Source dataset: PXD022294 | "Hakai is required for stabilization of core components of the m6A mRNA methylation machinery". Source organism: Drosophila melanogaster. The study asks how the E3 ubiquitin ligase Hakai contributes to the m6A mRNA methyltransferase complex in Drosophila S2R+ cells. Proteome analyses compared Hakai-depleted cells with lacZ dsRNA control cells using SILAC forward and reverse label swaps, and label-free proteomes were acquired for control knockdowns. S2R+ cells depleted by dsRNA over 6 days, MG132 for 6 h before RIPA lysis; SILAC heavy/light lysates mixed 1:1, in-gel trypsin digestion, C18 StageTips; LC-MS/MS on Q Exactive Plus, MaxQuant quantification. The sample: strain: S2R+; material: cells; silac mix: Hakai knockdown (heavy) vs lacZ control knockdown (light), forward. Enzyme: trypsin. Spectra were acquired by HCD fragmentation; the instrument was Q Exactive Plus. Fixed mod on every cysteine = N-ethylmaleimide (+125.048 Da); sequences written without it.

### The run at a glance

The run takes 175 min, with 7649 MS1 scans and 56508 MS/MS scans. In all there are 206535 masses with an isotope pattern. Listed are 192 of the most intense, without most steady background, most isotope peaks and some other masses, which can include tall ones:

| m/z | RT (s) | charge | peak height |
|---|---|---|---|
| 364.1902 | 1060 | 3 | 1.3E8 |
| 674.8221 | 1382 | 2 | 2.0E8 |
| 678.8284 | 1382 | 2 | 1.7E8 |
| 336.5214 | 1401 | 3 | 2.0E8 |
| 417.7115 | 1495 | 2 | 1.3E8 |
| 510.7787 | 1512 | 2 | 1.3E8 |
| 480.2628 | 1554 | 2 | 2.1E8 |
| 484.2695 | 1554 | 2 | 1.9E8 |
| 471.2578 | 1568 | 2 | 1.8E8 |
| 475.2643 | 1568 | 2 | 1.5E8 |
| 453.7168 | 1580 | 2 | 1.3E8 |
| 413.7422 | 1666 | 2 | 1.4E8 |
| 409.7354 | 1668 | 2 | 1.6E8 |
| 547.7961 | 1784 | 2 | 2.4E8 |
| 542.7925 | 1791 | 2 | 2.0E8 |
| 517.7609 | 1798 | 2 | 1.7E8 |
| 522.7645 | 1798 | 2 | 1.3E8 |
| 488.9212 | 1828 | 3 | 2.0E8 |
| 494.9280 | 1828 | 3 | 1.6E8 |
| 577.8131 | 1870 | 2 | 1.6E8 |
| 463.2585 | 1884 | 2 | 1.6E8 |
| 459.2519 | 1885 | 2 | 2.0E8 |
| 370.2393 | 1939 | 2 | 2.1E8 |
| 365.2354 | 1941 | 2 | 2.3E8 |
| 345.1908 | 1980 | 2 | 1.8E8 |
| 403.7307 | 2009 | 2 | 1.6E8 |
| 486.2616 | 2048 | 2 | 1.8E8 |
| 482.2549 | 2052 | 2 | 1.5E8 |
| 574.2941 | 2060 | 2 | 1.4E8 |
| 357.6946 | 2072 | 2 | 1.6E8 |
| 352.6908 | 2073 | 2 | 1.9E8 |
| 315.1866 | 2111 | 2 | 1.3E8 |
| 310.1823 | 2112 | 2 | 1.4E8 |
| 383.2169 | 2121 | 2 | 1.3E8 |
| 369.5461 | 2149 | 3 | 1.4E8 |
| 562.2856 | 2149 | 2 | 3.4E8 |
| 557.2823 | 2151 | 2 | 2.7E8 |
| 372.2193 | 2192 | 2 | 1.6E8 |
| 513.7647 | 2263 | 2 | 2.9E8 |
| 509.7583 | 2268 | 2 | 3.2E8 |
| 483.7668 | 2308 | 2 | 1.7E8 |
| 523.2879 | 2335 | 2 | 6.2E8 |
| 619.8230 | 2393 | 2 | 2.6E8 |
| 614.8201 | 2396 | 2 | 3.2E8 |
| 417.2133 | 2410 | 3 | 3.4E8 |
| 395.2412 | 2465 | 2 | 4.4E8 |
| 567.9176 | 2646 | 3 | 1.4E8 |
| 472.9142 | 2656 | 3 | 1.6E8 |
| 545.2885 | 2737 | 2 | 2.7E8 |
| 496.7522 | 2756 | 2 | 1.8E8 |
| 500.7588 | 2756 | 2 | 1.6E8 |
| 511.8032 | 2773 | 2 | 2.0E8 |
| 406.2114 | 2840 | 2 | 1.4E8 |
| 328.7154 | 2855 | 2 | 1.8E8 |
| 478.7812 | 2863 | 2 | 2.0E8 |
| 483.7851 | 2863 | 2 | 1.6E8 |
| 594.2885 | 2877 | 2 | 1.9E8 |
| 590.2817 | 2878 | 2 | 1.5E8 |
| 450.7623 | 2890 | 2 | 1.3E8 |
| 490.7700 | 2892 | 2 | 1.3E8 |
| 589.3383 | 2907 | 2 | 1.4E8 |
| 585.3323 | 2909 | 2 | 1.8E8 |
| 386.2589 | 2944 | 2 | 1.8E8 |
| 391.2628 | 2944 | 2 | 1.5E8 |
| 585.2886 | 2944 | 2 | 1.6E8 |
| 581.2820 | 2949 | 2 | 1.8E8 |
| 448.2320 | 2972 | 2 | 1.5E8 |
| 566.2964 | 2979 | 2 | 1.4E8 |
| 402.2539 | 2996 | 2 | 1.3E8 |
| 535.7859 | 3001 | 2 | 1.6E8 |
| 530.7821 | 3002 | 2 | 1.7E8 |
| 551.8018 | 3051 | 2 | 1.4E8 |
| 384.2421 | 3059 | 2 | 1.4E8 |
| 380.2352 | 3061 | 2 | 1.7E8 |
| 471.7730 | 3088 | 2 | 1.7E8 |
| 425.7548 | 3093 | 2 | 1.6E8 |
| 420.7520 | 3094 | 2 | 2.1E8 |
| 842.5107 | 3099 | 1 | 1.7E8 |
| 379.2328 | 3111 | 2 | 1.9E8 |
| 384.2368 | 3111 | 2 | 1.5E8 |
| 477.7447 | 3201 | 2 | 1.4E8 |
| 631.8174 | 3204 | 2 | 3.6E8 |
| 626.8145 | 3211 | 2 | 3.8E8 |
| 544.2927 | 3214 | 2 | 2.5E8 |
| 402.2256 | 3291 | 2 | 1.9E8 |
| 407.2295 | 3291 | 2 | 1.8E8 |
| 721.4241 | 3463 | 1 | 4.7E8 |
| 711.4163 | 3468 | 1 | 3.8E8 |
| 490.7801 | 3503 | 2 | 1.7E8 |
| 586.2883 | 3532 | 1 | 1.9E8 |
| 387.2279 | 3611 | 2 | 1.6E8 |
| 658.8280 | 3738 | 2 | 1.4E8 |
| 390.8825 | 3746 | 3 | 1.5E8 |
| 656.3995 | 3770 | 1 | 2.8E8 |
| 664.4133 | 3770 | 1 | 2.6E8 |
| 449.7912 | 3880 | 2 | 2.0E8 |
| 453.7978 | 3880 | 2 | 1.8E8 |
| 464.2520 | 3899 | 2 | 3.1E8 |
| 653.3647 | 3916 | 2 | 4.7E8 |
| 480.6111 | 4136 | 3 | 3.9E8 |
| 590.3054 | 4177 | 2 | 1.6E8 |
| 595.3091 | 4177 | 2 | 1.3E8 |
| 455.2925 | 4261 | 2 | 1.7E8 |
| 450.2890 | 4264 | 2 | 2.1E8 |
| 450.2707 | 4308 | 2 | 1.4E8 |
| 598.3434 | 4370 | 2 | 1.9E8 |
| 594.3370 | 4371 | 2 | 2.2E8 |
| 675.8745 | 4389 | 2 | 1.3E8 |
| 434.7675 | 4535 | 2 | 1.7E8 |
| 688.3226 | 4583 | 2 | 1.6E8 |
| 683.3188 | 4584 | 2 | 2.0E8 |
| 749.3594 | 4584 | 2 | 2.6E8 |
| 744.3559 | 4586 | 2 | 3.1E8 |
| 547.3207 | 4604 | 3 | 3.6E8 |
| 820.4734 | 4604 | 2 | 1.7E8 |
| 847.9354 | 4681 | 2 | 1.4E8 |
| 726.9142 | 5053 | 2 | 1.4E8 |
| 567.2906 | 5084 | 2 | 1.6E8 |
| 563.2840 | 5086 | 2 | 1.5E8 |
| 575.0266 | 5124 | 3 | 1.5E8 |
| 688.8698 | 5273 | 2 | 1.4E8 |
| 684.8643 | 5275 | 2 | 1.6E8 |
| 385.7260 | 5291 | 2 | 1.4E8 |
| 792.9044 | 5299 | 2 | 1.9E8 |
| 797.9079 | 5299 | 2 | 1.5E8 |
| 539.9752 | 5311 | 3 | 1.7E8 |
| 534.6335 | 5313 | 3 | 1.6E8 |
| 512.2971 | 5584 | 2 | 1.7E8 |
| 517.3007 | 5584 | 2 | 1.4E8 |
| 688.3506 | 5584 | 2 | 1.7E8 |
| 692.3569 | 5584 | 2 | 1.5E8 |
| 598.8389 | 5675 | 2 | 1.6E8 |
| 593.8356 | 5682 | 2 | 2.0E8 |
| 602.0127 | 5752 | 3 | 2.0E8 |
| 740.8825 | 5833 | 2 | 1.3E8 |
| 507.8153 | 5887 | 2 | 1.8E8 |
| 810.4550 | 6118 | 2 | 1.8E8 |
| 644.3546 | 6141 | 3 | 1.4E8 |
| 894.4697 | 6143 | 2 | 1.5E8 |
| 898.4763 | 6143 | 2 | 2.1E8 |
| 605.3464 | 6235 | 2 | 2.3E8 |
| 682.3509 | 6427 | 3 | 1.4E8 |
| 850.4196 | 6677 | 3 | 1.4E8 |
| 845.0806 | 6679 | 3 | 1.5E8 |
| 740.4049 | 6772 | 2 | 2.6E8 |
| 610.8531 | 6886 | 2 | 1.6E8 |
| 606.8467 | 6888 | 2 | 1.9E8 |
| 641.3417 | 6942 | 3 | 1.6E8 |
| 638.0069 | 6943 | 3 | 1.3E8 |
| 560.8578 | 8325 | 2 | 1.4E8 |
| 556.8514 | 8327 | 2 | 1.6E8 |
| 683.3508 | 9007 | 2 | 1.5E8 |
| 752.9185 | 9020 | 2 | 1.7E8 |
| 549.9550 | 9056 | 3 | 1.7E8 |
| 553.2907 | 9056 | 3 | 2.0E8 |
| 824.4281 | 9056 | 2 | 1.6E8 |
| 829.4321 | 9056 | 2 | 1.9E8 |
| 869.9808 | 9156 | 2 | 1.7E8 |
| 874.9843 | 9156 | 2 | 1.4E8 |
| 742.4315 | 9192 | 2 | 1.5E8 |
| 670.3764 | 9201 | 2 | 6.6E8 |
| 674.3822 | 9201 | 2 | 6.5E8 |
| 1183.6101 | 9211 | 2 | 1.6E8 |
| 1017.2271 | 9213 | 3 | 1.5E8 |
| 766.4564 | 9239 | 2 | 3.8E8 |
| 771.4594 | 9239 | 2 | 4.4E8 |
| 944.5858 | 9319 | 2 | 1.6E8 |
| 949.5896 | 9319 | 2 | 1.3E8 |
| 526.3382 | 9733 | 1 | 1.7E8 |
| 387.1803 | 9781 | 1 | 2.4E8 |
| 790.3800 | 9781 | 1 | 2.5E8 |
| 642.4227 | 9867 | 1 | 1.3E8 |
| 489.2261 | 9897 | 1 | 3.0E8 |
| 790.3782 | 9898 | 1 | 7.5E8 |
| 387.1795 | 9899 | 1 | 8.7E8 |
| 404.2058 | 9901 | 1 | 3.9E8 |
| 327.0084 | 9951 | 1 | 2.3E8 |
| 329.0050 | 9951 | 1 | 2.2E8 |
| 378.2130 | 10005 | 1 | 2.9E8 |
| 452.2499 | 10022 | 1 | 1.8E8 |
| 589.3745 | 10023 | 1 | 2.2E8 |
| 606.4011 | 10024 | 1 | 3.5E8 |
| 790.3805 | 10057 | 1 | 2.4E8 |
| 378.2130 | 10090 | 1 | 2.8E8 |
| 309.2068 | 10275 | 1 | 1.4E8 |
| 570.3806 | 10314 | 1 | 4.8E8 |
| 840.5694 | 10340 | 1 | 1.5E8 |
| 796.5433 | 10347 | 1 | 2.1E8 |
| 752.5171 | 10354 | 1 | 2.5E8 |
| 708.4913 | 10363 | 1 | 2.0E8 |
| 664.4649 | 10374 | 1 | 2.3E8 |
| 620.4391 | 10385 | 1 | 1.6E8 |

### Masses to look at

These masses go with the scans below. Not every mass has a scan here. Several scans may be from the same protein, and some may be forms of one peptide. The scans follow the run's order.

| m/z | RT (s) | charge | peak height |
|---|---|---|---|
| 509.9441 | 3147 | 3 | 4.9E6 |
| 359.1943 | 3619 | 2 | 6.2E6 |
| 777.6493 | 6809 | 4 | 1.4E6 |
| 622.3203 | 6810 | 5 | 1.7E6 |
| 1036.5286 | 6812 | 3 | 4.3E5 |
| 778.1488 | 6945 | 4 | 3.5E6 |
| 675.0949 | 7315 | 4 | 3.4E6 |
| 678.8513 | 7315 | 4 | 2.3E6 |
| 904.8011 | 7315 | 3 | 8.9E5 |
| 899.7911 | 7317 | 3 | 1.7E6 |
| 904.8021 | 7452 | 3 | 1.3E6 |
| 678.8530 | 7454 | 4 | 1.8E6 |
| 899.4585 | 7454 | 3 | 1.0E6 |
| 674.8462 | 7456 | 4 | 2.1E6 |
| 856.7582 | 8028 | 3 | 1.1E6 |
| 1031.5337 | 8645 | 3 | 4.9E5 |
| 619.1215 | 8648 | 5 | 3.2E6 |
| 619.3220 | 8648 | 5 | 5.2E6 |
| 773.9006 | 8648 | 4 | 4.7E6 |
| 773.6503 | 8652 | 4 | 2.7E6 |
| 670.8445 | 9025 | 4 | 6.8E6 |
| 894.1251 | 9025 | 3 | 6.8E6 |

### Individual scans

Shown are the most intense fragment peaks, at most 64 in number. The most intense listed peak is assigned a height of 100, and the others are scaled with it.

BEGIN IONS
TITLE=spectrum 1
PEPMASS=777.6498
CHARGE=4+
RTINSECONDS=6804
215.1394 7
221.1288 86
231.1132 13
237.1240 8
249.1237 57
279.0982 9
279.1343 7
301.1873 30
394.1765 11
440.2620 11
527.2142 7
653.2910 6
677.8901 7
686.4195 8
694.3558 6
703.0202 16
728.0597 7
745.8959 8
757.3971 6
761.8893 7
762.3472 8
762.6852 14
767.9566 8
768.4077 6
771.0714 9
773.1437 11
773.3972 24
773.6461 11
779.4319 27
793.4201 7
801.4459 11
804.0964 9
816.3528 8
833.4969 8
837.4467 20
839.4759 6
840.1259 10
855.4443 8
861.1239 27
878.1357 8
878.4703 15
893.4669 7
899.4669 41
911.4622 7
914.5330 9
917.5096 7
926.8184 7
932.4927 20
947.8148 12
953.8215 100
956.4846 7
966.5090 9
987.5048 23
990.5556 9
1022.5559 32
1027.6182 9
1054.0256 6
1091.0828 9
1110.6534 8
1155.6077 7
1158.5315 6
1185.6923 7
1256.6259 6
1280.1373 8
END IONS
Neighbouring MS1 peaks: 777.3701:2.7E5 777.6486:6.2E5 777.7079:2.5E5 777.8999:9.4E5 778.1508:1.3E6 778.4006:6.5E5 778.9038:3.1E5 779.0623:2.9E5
Possible identities:
  FTYDATVEHPSELTALM(+15.99)SALIDKKEPGK	99%
Protein: Leukotriene A(4) hydrolase (pepCG10602, Q9VJ39)
Marked peaks:
301.1873: y3
686.4195: y6
801.4459: y7
914.5330: y8
1027.6182: y9
1185.6923: y11
1022.5559: y19++
1091.0828: y20++
1155.6077: y21++
837.4467: y23+++
861.1239: y24+++
899.4669: y25+++
953.8215: y26+++
987.5048: y27+++
249.1237: b2
527.2142: b4
990.5556: y19-CH4SO++
231.1132: b2-H2O
394.1765: b3-H2O
221.1288: a2
773.1437: precursor-H2O++++
773.3972: precursor-NH3++++
215.1394: LT internal
279.0982: YD internal
773.6461: precursor-NH3++++ 13C

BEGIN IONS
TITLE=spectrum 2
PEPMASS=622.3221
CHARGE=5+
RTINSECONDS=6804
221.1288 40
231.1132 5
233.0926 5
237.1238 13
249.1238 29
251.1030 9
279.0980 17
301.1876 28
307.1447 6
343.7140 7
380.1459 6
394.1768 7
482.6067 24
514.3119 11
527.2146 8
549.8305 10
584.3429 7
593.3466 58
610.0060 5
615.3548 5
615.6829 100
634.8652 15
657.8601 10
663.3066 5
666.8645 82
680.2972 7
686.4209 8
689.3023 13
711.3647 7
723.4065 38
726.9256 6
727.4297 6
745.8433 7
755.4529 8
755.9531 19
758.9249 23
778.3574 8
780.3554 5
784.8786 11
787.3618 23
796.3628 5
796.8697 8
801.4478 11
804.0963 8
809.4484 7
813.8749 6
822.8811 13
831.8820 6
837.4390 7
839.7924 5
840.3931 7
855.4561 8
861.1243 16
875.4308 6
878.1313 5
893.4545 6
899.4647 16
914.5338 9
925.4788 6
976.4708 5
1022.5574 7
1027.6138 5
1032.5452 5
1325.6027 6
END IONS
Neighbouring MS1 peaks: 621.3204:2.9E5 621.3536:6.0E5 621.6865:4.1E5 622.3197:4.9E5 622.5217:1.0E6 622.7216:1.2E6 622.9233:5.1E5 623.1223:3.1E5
Same neutral mass as scan 1, in a different charge state and at about the same time. The peaks in common include scan 1's y6, y7, y8, y9, y19++, y23+++, y24+++ and y25+++.
Possible identities:
  FTYDATVEHPSELTALM(+15.99)SALIDKKEPGK	99%
Protein: Leukotriene A(4) hydrolase (pepCG10602, Q9VJ39)
Marked peaks:
301.1876: y3
686.4209: y6
343.7140: y6++
801.4478: y7
914.5338: y8
1027.6138: y9
514.3119: y9++
549.8305: y10++
593.3466: y11++
666.8645: y12++
723.4065: y13++
482.6067: y13+++
758.9249: y14++
809.4484: y15++
1022.5574: y19++
837.4390: y23+++
861.1243: y24+++
899.4647: y25+++
249.1238: b2
527.2146: b4
689.3023: b12++
745.8433: b13++
796.3628: b14++
831.8820: b15++
893.4545: b24+++
584.3429: y11-H2O++
634.8652: y12-CH4SO++
657.8601: y12-H2O++
726.9256: y14-CH4SO++
231.1132: b2-H2O
394.1768: b3-H2O
780.3554: b7-H2O
680.2972: b12-H2O++
787.3618: b14-H2O++
822.8811: b15-H2O++
221.1288: a2
251.1030: YD-CO internal
279.0980: YD internal
380.1459: TYD internal
727.4297: y14-CH4SO++ 13C
796.8697: b14++ 13C

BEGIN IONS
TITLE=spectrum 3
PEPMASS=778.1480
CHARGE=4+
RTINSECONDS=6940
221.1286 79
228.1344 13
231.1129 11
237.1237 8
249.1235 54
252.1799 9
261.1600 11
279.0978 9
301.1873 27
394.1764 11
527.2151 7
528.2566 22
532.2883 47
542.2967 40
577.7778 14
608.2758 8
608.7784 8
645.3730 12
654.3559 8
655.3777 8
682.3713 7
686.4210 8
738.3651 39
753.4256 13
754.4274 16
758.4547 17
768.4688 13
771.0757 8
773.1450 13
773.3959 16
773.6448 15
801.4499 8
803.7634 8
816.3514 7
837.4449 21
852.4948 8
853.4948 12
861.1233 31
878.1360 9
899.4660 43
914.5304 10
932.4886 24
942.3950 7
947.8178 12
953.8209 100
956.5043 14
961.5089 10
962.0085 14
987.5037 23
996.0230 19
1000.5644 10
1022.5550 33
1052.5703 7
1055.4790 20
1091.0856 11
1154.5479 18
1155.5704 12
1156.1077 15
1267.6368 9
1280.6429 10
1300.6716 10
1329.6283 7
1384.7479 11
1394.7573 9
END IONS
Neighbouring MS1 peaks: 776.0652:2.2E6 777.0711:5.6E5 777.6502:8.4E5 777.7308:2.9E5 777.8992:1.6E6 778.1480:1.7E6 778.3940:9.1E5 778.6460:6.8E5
Possible identities:
  FTYDATVEHPSELTALM(+15.99)SALIDKKEPGK picked at isotope +2	90%
Protein: Leukotriene A(4) hydrolase (pepCG10602, Q9VJ39)
Marked peaks:
301.1873: y3
686.4210: y6
801.4499: y7
914.5304: y8
1022.5550: y19++
1091.0856: y20++
803.7634: y22+++
837.4449: y23+++
861.1233: y24+++
899.4660: y25+++
953.8209: y26+++
987.5037: y27+++
249.1235: b2
527.2151: b4
231.1129: b2-H2O
394.1764: b3-H2O
221.1286: a2
773.1450: precursor-H2O++++
773.3959: precursor-NH3++++
279.0978: YD internal
773.6448: precursor-NH3++++ 13C

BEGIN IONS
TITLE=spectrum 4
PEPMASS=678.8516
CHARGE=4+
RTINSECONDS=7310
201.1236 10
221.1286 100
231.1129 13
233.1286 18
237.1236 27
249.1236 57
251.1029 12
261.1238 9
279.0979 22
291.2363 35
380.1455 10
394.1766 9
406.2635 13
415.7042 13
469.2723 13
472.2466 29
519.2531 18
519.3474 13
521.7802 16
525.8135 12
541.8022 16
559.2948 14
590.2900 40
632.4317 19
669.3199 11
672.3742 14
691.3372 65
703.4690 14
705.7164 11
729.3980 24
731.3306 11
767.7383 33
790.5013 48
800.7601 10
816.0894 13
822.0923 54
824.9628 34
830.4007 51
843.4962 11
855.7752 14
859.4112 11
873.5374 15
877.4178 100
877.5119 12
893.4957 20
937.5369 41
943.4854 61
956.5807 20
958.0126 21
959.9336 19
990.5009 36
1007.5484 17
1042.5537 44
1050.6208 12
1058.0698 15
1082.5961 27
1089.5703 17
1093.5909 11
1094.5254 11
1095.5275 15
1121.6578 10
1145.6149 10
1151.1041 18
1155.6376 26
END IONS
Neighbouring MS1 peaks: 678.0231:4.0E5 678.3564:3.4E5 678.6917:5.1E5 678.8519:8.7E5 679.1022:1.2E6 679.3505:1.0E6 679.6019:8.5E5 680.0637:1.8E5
Relative to scan 1, the neutral mass is about 395.19 Da lighter. Recurring here: scan 1's b2. Moved by the same mass, divided by the ion's charge: scan 1's y7 to 406.2635 (y3 here), y8 to 519.3474 (y4 here), y9 to 632.4317 (y5 here), y11 to 790.5013 (y7 here), y19++ to 824.9628 (y15++ here).
Possible identities:
  FTYDATVEHPSELTALM(+15.99)SALIDK(+8.01)K(+8.01)	99%
Protein: Leukotriene A(4) hydrolase (pepCG10602, Q9VJ39)
Marked peaks:
291.2363: y2
406.2635: y3
519.3474: y4
632.4317: y5
703.4690: y6
790.5013: y7
937.5369: y8
469.2723: y8++
1050.6208: y9
525.8135: y9++
1121.6578: y10
824.9628: y15++
893.4957: y16++
958.0126: y17++
1007.5484: y18++
1058.0698: y19++
705.7164: y19+++
1093.5909: y20++
729.3980: y20+++
1151.1041: y21++
767.7383: y21+++
822.0923: y22+++
855.7752: y23+++
249.1236: b2
873.5374: y8-CH4SO
231.1129: b2-H2O
394.1766: b3-H2O
221.1286: a2
201.1236: TV internal
251.1029: YD-CO internal
279.0979: YD internal
380.1455: TYD internal

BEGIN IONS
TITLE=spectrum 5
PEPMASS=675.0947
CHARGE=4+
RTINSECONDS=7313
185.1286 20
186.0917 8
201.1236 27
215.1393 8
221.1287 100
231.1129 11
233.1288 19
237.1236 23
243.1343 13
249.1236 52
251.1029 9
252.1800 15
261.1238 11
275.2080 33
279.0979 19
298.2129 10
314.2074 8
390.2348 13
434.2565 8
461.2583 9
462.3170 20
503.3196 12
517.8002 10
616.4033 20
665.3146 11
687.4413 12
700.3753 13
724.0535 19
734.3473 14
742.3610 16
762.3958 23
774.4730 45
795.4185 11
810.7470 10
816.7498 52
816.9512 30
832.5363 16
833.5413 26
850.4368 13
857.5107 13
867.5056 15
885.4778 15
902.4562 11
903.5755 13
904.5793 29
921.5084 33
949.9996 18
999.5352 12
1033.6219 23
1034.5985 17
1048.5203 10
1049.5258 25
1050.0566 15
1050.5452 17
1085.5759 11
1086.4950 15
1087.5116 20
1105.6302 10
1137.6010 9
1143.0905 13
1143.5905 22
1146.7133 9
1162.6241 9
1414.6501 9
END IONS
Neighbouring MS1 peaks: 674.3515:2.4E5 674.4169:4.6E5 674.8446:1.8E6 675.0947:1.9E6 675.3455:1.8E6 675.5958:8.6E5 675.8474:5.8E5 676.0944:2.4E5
Possible identities:
  FTYDATVEHPSELTALM(+15.99)SALIDKK picked at isotope +1	99%
Protein: Leukotriene A(4) hydrolase (pepCG10602, Q9VJ39)
Marked peaks:
275.2080: y2
390.2348: y3
503.3196: y4
616.4033: y5
687.4413: y6
774.4730: y7
921.5084: y8
461.2583: y8++
1034.5985: y9
517.8002: y9++
1105.6302: y10
816.9512: y15++
885.4778: y16++
949.9996: y17++
999.5352: y18++
1050.0566: y19++
700.3753: y19+++
1085.5759: y20++
724.0535: y20+++
1143.0905: y21++
762.3958: y21+++
816.7498: y22+++
850.4368: y23+++
249.1236: b2
857.5107: y8-CH4SO
231.1129: b2-H2O
221.1287: a2
185.1286: AL internal
201.1236: TV internal
215.1393: LT internal
243.1343: EL internal
251.1029: YD-CO internal
279.0979: YD internal
298.2129: ALI internal
1143.5905: y21++ 13C

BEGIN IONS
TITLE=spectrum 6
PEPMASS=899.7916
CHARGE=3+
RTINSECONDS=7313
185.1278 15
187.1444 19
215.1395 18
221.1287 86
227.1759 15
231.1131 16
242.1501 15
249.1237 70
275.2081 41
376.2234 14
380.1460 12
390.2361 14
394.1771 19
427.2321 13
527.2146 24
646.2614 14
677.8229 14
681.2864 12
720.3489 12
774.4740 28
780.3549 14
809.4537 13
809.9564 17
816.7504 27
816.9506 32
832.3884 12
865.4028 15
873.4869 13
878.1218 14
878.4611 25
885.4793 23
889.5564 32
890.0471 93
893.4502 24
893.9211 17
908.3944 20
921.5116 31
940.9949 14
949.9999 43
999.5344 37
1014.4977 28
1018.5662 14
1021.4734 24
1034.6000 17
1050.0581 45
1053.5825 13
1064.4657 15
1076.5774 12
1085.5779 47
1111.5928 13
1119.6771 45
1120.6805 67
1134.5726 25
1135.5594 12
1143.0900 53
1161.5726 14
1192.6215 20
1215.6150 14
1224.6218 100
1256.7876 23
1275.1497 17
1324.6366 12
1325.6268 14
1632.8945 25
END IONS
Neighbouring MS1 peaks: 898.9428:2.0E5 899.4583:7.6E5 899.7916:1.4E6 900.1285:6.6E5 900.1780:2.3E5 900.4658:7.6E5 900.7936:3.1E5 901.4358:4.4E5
Possible identities:
  FTYDATVEHPSELTALM(+15.99)SALIDKK picked at isotope +1	99%
Protein: Leukotriene A(4) hydrolase (pepCG10602, Q9VJ39)
Marked peaks:
275.2081: y2
390.2361: y3
774.4740: y7
921.5116: y8
1034.6000: y9
1632.8945: y15
816.9506: y15++
885.4793: y16++
949.9999: y17++
999.5344: y18++
1050.0581: y19++
1085.5779: y20++
1143.0900: y21++
1224.6218: y22++
816.7504: y22+++
1275.1497: y23++
249.1237: b2
527.2146: b4
1064.4657: b9
940.9949: y17-H2O++
1053.5825: y20-CH4SO++
1076.5774: y20-H2O++
1134.5726: y21-NH3++
1192.6215: y22-CH4SO++
1215.6150: y22-H2O++
231.1131: b2-H2O
394.1771: b3-H2O
681.2864: b6-H2O
780.3549: b7-H2O
221.1287: a2
878.1218: precursor-CH4SO+++
893.4502: precursor-H2O+++
185.1278: AL internal
187.1444: LT-CO internal
215.1395: LT internal
227.1759: LI internal
380.1460: TYD internal
878.4611: precursor-CH4SO+++ 13C

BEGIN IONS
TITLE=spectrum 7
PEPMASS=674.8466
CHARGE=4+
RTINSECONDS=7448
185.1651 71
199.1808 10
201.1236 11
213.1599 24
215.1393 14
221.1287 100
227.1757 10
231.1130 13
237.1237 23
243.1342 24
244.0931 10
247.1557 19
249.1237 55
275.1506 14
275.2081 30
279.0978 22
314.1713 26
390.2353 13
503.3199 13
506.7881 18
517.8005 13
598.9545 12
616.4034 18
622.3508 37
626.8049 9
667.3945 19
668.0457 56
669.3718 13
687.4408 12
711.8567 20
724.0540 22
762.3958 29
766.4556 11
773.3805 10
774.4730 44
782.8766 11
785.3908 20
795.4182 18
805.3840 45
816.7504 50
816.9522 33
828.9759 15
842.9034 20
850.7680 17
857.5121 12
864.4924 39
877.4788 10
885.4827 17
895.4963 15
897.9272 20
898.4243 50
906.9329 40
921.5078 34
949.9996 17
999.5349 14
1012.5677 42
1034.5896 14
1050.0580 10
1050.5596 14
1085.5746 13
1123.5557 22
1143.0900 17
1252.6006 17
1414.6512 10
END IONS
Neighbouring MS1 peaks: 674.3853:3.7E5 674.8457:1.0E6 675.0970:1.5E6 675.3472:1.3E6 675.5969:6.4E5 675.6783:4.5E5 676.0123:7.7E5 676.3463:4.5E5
Against scan 4, the neutral mass is about 16.02 Da lighter. The peaks in common include that scan's b2. Shifted by that mass: that scan's y2 to 275.2081, y3 to 390.2353, y4 to 503.3199, y5 to 616.4034, y6 to 687.4408.
Possible identities:
  FTYDATVEHPSELTALM(+15.99)SALIDKK	99%
Protein: Leukotriene A(4) hydrolase (pepCG10602, Q9VJ39)
Marked peaks:
275.2081: y2
390.2353: y3
503.3199: y4
616.4034: y5
687.4408: y6
774.4730: y7
921.5078: y8
1034.5896: y9
517.8005: y9++
816.9522: y15++
885.4827: y16++
949.9996: y17++
999.5349: y18++
1050.0580: y19++
1085.5746: y20++
724.0540: y20+++
1143.0900: y21++
762.3958: y21+++
816.7504: y22+++
249.1237: b2
857.5121: y8-CH4SO
231.1130: b2-H2O
221.1287: a2
1050.5596: y19++ 13C
Further peaks fit a co-eluting peptide: LVQDFGLECEVAQHLAK/3 at m/z 675.68, with b2 213.1599, y6 667.3945, y7 766.4556, y8 895.4963, y9 1123.5557, y10 1252.6006

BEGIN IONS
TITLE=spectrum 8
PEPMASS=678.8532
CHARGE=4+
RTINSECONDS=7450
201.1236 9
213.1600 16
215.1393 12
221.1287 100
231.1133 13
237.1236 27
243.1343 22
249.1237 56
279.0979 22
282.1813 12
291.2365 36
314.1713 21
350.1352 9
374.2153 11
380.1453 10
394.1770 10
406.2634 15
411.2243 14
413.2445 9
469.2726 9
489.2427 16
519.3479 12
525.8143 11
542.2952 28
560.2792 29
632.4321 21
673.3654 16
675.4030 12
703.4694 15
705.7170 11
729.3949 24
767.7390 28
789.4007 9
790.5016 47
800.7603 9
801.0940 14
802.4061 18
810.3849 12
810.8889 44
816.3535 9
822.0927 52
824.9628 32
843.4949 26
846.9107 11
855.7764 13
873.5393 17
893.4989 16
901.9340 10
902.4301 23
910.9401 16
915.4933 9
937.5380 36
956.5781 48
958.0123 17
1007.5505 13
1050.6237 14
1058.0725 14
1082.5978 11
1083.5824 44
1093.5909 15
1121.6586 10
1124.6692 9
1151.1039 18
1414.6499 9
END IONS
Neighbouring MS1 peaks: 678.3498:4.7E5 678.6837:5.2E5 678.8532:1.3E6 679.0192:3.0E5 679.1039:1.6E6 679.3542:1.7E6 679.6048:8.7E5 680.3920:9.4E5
The same precursor as scan 4, but 2 min later. Recurring here: that scan's y19++, y19+++, y20++, y20+++, y21++, y21+++, y22+++ and y23+++.
Possible identities:
  FTYDATVEHPSELTALM(+15.99)SALIDK(+8.01)K(+8.01)	99%
Protein: Leukotriene A(4) hydrolase (pepCG10602, Q9VJ39)
Marked peaks:
291.2365: y2
406.2634: y3
519.3479: y4
632.4321: y5
703.4694: y6
790.5016: y7
937.5380: y8
469.2726: y8++
1050.6237: y9
525.8143: y9++
1121.6586: y10
824.9628: y15++
893.4989: y16++
958.0123: y17++
1007.5505: y18++
1058.0725: y19++
705.7170: y19+++
1093.5909: y20++
729.3949: y20+++
1151.1039: y21++
767.7390: y21+++
822.0927: y22+++
855.7764: y23+++
249.1237: b2
873.5393: y8-CH4SO
231.1133: b2-H2O
394.1770: b3-H2O
221.1287: a2
201.1236: TV internal
215.1393: LT internal
243.1343: EL internal
279.0979: YD internal
350.1352: YDA internal
380.1453: TYD internal

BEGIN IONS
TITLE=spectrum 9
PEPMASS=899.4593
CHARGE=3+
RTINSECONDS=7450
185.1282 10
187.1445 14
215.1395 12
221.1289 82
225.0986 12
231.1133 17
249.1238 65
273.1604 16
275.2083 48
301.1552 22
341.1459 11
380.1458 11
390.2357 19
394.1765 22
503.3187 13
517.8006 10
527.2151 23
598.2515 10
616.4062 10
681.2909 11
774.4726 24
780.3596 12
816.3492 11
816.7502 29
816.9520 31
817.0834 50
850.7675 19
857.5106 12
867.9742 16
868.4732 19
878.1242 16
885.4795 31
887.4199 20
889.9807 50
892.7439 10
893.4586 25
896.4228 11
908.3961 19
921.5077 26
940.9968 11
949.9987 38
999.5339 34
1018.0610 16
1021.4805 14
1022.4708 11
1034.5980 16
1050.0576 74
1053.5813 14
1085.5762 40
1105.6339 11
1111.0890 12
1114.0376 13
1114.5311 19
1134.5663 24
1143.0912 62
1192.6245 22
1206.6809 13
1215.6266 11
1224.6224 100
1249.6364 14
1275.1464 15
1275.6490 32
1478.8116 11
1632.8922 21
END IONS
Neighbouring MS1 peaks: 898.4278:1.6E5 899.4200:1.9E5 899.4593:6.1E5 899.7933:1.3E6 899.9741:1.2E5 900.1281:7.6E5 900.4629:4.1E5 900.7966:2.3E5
The same neutral mass as scan 7, at another charge and at about the same time. Shared peaks include scan 7's y15++, y16++, y17++, y18++, y19++, y20++, y21++ and y22+++.
Possible identities:
  FTYDATVEHPSELTALM(+15.99)SALIDKK	99%
Protein: Leukotriene A(4) hydrolase (pepCG10602, Q9VJ39)
Marked peaks:
275.2083: y2
390.2357: y3
503.3187: y4
616.4062: y5
774.4726: y7
921.5077: y8
1034.5980: y9
517.8006: y9++
1105.6339: y10
1206.6809: y11
1632.8922: y15
816.9520: y15++
885.4795: y16++
949.9987: y17++
999.5339: y18++
1050.0576: y19++
1085.5762: y20++
1143.0912: y21++
1224.6224: y22++
816.7502: y22+++
1275.1464: y23++
249.1238: b2
527.2151: b4
598.2515: b5
857.5106: y8-CH4SO
940.9968: y17-H2O++
1018.0610: y19-CH4SO++
1053.5813: y20-CH4SO++
1111.0890: y21-CH4SO++
1192.6245: y22-CH4SO++
1215.6266: y22-H2O++
231.1133: b2-H2O
394.1765: b3-H2O
681.2909: b6-H2O
780.3596: b7-H2O
221.1289: a2
878.1242: precursor-CH4SO+++
893.4586: precursor-H2O+++
185.1282: AL internal
187.1445: LT-CO internal
215.1395: LT internal
380.1458: TYD internal
817.0834: y22+++ 13C
1275.6490: y23++ 13C

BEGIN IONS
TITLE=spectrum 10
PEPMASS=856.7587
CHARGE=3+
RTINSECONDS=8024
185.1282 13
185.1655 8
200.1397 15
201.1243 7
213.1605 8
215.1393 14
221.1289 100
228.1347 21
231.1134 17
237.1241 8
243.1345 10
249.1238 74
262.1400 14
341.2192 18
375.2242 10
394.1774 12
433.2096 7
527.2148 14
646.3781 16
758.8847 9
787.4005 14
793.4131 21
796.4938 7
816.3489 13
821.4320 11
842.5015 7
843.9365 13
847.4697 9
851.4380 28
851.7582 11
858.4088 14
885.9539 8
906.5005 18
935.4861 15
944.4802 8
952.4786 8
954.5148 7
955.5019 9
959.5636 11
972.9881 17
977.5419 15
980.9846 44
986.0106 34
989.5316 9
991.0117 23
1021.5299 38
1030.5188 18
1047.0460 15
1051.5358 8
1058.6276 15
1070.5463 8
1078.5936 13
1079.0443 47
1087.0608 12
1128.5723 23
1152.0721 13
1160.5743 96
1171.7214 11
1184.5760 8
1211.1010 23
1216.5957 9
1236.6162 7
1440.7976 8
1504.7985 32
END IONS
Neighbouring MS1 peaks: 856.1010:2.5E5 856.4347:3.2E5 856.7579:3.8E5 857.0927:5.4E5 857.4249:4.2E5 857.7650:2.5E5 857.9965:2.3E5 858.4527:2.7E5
Compared with scan 9, this peptide measures about 128.10 Da lighter. The peaks in common include that scan's b2 and b4. Shifted by that mass: scan 9's y3 to 262.1400 (y2 here), y4 to 375.2242 (y3 here), y7 to 646.3781 (y6 here), y8 to 793.4131 (y7 here), y9 to 906.5005 (y8 here).
Possible identities:
  FTYDATVEHPSELTALM(+15.99)SALIDK	99%
Protein: Leukotriene A(4) hydrolase (pepCG10602, Q9VJ39)
Marked peaks:
262.1400: y2
375.2242: y3
646.3781: y6
793.4131: y7
906.5005: y8
977.5419: y9
1078.5936: y10
1504.7985: y14
821.4320: y15++
885.9539: y16++
935.4861: y17++
986.0106: y18++
1021.5299: y19++
1079.0443: y20++
1160.5743: y21++
1211.1010: y22++
249.1238: b2
527.2148: b4
842.5015: y8-CH4SO
1440.7976: y14-CH4SO
989.5316: y19-CH4SO++
1047.0460: y20-CH4SO++
1128.5723: y21-CH4SO++
1152.0721: y21-NH3++
231.1134: b2-H2O
394.1774: b3-H2O
221.1289: a2
185.1282: AL internal
201.1243: TV internal
215.1393: LT internal
243.1345: EL internal
433.2096: TALM(+15.99) internal

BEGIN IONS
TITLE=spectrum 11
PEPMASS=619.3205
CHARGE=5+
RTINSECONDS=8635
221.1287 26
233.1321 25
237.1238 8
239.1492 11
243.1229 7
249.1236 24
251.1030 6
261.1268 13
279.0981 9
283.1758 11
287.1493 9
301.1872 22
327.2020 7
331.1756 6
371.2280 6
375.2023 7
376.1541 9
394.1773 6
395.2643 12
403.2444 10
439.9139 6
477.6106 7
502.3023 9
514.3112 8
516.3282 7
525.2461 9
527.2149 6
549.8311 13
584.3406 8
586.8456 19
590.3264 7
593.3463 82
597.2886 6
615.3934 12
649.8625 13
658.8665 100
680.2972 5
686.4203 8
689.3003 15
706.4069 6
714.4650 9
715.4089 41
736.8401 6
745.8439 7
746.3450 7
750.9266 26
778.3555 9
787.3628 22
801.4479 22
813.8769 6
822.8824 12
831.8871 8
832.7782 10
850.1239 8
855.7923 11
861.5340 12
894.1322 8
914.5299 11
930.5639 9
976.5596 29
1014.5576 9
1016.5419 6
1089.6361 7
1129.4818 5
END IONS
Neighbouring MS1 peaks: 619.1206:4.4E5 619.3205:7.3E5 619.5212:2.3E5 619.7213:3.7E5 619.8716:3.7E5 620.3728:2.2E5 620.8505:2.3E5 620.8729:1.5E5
Possible identities:
  FTYDATVEHPSELTALMSALIDKKEPGK picked at isotope +1	99%
Protein: Leukotriene A(4) hydrolase (pepCG10602, Q9VJ39)
Marked peaks:
301.1872: y3
686.4203: y6
801.4479: y7
914.5299: y8
514.3112: y9++
549.8311: y10++
593.3463: y11++
658.8665: y12++
715.4089: y13++
750.9266: y14++
1014.5576: y19++
855.7923: y24+++
894.1322: y25+++
249.1236: b2
527.2149: b4
689.3003: b12++
745.8439: b13++
831.8871: b15++
283.1758: y3-H2O
584.3406: y11-H2O++
649.8625: y12-H2O++
706.4069: y13-H2O++
394.1773: b3-H2O
680.2972: b12-H2O++
736.8401: b13-H2O++
787.3628: b14-H2O++
822.8824: b15-H2O++
221.1287: a2
251.1030: YD-CO internal
279.0981: YD internal
746.3450: b13++ 13C

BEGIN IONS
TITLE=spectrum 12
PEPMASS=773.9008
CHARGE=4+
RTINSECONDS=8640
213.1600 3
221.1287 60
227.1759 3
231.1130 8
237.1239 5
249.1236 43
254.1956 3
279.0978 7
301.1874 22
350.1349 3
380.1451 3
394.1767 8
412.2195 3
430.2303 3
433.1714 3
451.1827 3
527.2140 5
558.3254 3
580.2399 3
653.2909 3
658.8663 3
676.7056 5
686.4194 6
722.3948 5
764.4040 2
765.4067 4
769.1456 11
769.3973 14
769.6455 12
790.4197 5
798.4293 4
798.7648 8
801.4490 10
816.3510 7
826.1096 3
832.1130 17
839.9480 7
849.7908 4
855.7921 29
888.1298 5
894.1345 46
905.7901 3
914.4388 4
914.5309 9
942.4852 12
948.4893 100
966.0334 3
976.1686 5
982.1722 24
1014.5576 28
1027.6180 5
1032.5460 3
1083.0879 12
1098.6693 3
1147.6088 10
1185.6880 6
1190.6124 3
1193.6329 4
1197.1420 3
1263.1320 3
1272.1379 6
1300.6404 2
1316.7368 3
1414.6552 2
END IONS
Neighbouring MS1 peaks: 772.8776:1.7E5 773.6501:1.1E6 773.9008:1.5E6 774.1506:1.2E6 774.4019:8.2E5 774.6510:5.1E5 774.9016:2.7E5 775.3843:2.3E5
Possible identities:
  FTYDATVEHPSELTALMSALIDKKEPGK picked at isotope +1	99%
Protein: Leukotriene A(4) hydrolase (pepCG10602, Q9VJ39)
Marked peaks:
301.1874: y3
430.2303: y4
558.3254: y5
686.4194: y6
801.4490: y7
914.5309: y8
1027.6180: y9
1185.6880: y11
1316.7368: y12
658.8663: y12++
966.0334: y18++
1014.5576: y19++
676.7056: y19+++
1083.0879: y20++
722.3948: y20+++
1147.6088: y21++
765.4067: y21+++
1197.1420: y22++
798.4293: y22+++
832.1130: y23+++
855.7921: y24+++
894.1345: y25+++
948.4893: y26+++
982.1722: y27+++
249.1236: b2
527.2140: b4
412.2195: y4-H2O
231.1130: b2-H2O
394.1767: b3-H2O
580.2399: b5-H2O
221.1287: a2
769.1456: precursor-H2O++++
769.3973: precursor-NH3++++
227.1759: LI internal
279.0978: YD internal
350.1349: YDA internal
380.1451: TYD internal
451.1827: TYDA internal
769.6455: precursor-NH3++++ 13C
798.7648: y22+++ 13C

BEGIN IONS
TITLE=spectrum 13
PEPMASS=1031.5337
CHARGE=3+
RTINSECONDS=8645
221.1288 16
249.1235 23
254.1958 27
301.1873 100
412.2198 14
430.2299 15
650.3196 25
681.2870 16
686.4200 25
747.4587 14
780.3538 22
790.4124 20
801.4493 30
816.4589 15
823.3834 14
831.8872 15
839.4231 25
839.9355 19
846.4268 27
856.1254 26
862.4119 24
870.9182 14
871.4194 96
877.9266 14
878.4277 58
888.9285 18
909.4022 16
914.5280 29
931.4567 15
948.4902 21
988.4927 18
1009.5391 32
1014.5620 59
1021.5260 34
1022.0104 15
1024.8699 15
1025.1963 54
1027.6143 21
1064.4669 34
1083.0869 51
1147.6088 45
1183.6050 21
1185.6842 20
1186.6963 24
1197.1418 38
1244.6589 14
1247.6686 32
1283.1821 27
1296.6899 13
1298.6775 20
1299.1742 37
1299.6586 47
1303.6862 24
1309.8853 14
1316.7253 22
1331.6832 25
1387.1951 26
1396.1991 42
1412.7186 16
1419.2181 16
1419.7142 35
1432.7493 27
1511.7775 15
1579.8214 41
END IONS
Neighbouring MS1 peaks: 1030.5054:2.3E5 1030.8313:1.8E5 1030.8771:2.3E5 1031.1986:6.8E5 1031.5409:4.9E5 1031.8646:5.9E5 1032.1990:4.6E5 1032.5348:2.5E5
Possible identities:
  FTYDATVEHPSELTALMSALIDKKEPGK picked at isotope +1	99%
Protein: Leukotriene A(4) hydrolase (pepCG10602, Q9VJ39)
Marked peaks:
301.1873: y3
430.2299: y4
686.4200: y6
801.4493: y7
914.5280: y8
1027.6143: y9
1185.6842: y11
1316.7253: y12
1014.5620: y19++
1083.0869: y20++
1147.6088: y21++
1197.1418: y22++
1247.6686: y23++
1283.1821: y24++
948.4902: y26+++
249.1235: b2
1064.4669: b9
831.8872: b15++
1331.6832: b24++
1396.1991: b25++
412.2198: y4-H2O
681.2870: b6-H2O
780.3538: b7-H2O
909.4022: b8-H2O
1387.1951: b25-H2O++
221.1288: a2
1025.1963: precursor-H2O+++
1186.6963: y11 13C

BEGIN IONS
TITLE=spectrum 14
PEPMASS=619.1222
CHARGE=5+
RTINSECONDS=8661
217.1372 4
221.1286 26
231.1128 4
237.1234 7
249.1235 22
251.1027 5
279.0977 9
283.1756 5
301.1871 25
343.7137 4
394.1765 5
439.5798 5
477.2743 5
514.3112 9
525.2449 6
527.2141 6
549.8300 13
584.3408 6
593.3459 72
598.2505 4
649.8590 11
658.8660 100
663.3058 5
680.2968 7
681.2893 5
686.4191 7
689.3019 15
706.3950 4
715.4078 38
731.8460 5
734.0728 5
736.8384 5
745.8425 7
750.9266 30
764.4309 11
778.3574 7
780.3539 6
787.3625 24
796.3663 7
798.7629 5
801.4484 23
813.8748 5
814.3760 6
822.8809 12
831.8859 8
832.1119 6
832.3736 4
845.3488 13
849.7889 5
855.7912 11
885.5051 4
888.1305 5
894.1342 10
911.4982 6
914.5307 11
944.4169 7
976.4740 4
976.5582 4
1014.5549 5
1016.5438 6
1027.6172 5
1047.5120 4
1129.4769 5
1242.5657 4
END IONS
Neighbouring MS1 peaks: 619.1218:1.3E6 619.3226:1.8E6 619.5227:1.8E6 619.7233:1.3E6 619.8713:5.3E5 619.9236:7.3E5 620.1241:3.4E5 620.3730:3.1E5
Against scan 1, this peptide measures about 16.00 Da lighter. Recurring here: that scan's b2, b4, y3, y6, y7, y8 and y9. Shifted by that mass, divided by the ion's charge: scan 1's y19++ to 1014.5549, y23+++ to 832.1119, y24+++ to 855.7912, y25+++ to 894.1342.
Possible identities:
  FTYDATVEHPSELTALMSALIDKKEPGK	99%
Protein: Leukotriene A(4) hydrolase (pepCG10602, Q9VJ39)
Marked peaks:
301.1871: y3
686.4191: y6
343.7137: y6++
801.4484: y7
914.5307: y8
1027.6172: y9
514.3112: y9++
549.8300: y10++
593.3459: y11++
658.8660: y12++
439.5798: y12+++
715.4078: y13++
477.2743: y13+++
750.9266: y14++
1014.5549: y19++
832.1119: y23+++
855.7912: y24+++
894.1342: y25+++
249.1235: b2
527.2141: b4
598.2505: b5
689.3019: b12++
745.8425: b13++
796.3663: b14++
831.8859: b15++
283.1756: y3-H2O
584.3408: y11-H2O++
649.8590: y12-H2O++
231.1128: b2-H2O
394.1765: b3-H2O
681.2893: b6-H2O
780.3539: b7-H2O
680.2968: b12-H2O++
736.8384: b13-H2O++
787.3625: b14-H2O++
822.8809: b15-H2O++
221.1286: a2
251.1027: YD-CO internal
279.0977: YD internal

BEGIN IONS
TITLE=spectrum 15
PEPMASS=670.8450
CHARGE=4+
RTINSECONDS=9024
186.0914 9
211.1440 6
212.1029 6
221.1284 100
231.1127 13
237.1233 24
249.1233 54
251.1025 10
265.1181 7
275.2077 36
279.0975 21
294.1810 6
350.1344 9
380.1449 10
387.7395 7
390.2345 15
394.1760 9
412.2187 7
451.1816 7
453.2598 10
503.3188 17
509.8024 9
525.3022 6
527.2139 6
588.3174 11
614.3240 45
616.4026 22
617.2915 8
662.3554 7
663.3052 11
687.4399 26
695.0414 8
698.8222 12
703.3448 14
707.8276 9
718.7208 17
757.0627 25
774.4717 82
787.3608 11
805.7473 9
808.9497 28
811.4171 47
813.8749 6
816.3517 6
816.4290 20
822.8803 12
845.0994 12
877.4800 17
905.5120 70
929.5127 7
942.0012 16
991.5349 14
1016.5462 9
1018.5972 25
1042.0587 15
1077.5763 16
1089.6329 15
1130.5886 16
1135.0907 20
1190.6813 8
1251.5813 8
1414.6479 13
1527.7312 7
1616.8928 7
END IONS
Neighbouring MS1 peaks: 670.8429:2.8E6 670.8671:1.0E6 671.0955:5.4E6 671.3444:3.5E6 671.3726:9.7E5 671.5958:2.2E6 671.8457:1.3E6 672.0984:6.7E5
Relative to scan 9, the neutral mass is about 16.01 Da lighter. Shared peaks include that scan's b2, b4, y2, y3, y4, y5 and y7. Shifted by that mass, divided by the ion's charge: scan 9's y8 to 905.5120, y9 to 1018.5972, y9++ to 509.8024, y10 to 1089.6329, y11 to 1190.6813.
Possible identities:
  FTYDATVEHPSELTALMSALIDKK	99%
Protein: Leukotriene A(4) hydrolase (pepCG10602, Q9VJ39)
Marked peaks:
275.2077: y2
390.2345: y3
503.3188: y4
616.4026: y5
687.4399: y6
774.4717: y7
387.7395: y7++
905.5120: y8
453.2598: y8++
1018.5972: y9
509.8024: y9++
1089.6329: y10
1190.6813: y11
1616.8928: y15
808.9497: y15++
877.4800: y16++
942.0012: y17++
991.5349: y18++
1042.0587: y19++
695.0414: y19+++
1077.5763: y20++
718.7208: y20+++
1135.0907: y21++
757.0627: y21+++
811.4171: y22+++
845.0994: y23+++
249.1233: b2
527.2139: b4
231.1127: b2-H2O
394.1760: b3-H2O
787.3608: b14-H2O++
822.8803: b15-H2O++
221.1284: a2
237.1233: TY-CO internal
251.1025: YD-CO internal
265.1181: TY internal
279.0975: YD internal
350.1344: YDA internal
380.1449: TYD internal
451.1816: TYDA internal

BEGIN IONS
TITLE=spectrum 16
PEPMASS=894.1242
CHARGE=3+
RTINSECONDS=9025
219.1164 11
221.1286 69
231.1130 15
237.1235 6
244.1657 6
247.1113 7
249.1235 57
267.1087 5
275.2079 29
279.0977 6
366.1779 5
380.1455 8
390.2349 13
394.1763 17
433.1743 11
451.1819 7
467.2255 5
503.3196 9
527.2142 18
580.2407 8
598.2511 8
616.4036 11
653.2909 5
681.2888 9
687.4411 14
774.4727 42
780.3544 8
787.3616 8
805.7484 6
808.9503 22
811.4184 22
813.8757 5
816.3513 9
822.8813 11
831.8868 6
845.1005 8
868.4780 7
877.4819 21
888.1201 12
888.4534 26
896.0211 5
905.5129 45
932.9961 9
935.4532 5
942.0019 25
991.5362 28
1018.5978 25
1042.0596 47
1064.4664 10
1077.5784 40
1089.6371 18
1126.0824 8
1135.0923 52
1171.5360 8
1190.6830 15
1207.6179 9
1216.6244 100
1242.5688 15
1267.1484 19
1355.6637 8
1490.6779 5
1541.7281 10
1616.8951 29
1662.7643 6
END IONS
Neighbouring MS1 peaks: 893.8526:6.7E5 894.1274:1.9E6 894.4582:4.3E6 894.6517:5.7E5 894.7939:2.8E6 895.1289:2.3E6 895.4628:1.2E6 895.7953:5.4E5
The same neutral mass as scan 15, in a different charge state and at about the same time. Shared peaks include that scan's y16++, y17++, y18++, y19++, y20++, y21++, y22+++ and y23+++.
Possible identities:
  FTYDATVEHPSELTALMSALIDKK	99%
Protein: Leukotriene A(4) hydrolase (pepCG10602, Q9VJ39)
Marked peaks:
275.2079: y2
390.2349: y3
503.3196: y4
616.4036: y5
687.4411: y6
774.4727: y7
905.5129: y8
1018.5978: y9
1089.6371: y10
1190.6830: y11
1616.8951: y15
808.9503: y15++
877.4819: y16++
942.0019: y17++
991.5362: y18++
1042.0596: y19++
1077.5784: y20++
1135.0923: y21++
1216.6244: y22++
811.4184: y22+++
1267.1484: y23++
845.1005: y23+++
249.1235: b2
527.2142: b4
598.2511: b5
1064.4664: b9
1490.6779: b13
1662.7643: b15
831.8868: b15++
868.4780: y16-H2O++
932.9961: y17-H2O++
1126.0824: y21-H2O++
1207.6179: y22-H2O++
231.1130: b2-H2O
394.1763: b3-H2O
580.2407: b5-H2O
681.2888: b6-H2O
780.3544: b7-H2O
787.3616: b14-H2O++
822.8813: b15-H2O++
221.1286: a2
888.1201: precursor-H2O+++
888.4534: precursor-NH3+++
267.1087: EH internal
279.0977: YD internal
366.1779: VEH internal
380.1455: TYD internal
451.1819: TYDA internal
467.2255: TVEH internal

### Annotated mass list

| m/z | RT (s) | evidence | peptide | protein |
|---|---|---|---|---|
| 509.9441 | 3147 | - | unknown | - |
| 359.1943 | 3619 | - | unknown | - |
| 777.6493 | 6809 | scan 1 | FTYDATVEHPSELTALM(+15.99)SALIDKKEPGK | Leukotriene A(4) hydrolase (Q9VJ39) |
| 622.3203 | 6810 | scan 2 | FTYDATVEHPSELTALM(+15.99)SALIDKKEPGK | Leukotriene A(4) hydrolase (Q9VJ39) |
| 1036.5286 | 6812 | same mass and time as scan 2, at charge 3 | FTYDATVEHPSELTALM(+15.99)SALIDKKEPGK | Leukotriene A(4) hydrolase (Q9VJ39) |
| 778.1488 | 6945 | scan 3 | FTYDATVEHPSELTALM(+15.99)SALIDKKEPGK picked at isotope +2 | Leukotriene A(4) hydrolase (Q9VJ39) |
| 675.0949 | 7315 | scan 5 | FTYDATVEHPSELTALM(+15.99)SALIDKK picked at isotope +1 | Leukotriene A(4) hydrolase (Q9VJ39) |
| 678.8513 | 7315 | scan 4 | FTYDATVEHPSELTALM(+15.99)SALIDK(+8.01)K(+8.01) | Leukotriene A(4) hydrolase (Q9VJ39) |
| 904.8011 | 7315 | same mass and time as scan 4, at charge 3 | FTYDATVEHPSELTALM(+15.99)SALIDK(+8.01)K(+8.01) | Leukotriene A(4) hydrolase (Q9VJ39) |
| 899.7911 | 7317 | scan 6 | FTYDATVEHPSELTALM(+15.99)SALIDKK picked at isotope +1 | Leukotriene A(4) hydrolase (Q9VJ39) |
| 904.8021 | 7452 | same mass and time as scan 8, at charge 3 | FTYDATVEHPSELTALM(+15.99)SALIDK(+8.01)K(+8.01) | Leukotriene A(4) hydrolase (Q9VJ39) |
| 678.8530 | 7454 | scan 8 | FTYDATVEHPSELTALM(+15.99)SALIDK(+8.01)K(+8.01) | Leukotriene A(4) hydrolase (Q9VJ39) |
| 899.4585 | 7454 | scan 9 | FTYDATVEHPSELTALM(+15.99)SALIDKK | Leukotriene A(4) hydrolase (Q9VJ39) |
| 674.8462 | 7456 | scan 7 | FTYDATVEHPSELTALM(+15.99)SALIDKK | Leukotriene A(4) hydrolase (Q9VJ39) |
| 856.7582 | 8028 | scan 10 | FTYDATVEHPSELTALM(+15.99)SALIDK | Leukotriene A(4) hydrolase (Q9VJ39) |
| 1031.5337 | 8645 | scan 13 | FTYDATVEHPSELTALMSALIDKKEPGK picked at isotope +1 | Leukotriene A(4) hydrolase (Q9VJ39) |
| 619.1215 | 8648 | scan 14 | FTYDATVEHPSELTALMSALIDKKEPGK | Leukotriene A(4) hydrolase (Q9VJ39) |
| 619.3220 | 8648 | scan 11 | FTYDATVEHPSELTALMSALIDKKEPGK picked at isotope +1 | Leukotriene A(4) hydrolase (Q9VJ39) |
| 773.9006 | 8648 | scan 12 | FTYDATVEHPSELTALMSALIDKKEPGK picked at isotope +1 | Leukotriene A(4) hydrolase (Q9VJ39) |
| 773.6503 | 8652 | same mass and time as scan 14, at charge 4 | FTYDATVEHPSELTALMSALIDKKEPGK | Leukotriene A(4) hydrolase (Q9VJ39) |
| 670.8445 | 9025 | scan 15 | FTYDATVEHPSELTALMSALIDKK | Leukotriene A(4) hydrolase (Q9VJ39) |
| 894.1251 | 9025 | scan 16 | FTYDATVEHPSELTALMSALIDKK | Leukotriene A(4) hydrolase (Q9VJ39) |

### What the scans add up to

- Scans 1, 2, 3, 4, 5, 6, 7, 8, 9, 10, 11, 12, 13, 14, 15 and 16: 3 peptides of Leukotriene A(4) hydrolase (pepCG10602, Q9VJ39). These scans cover residues 230-257 of its 684 residues.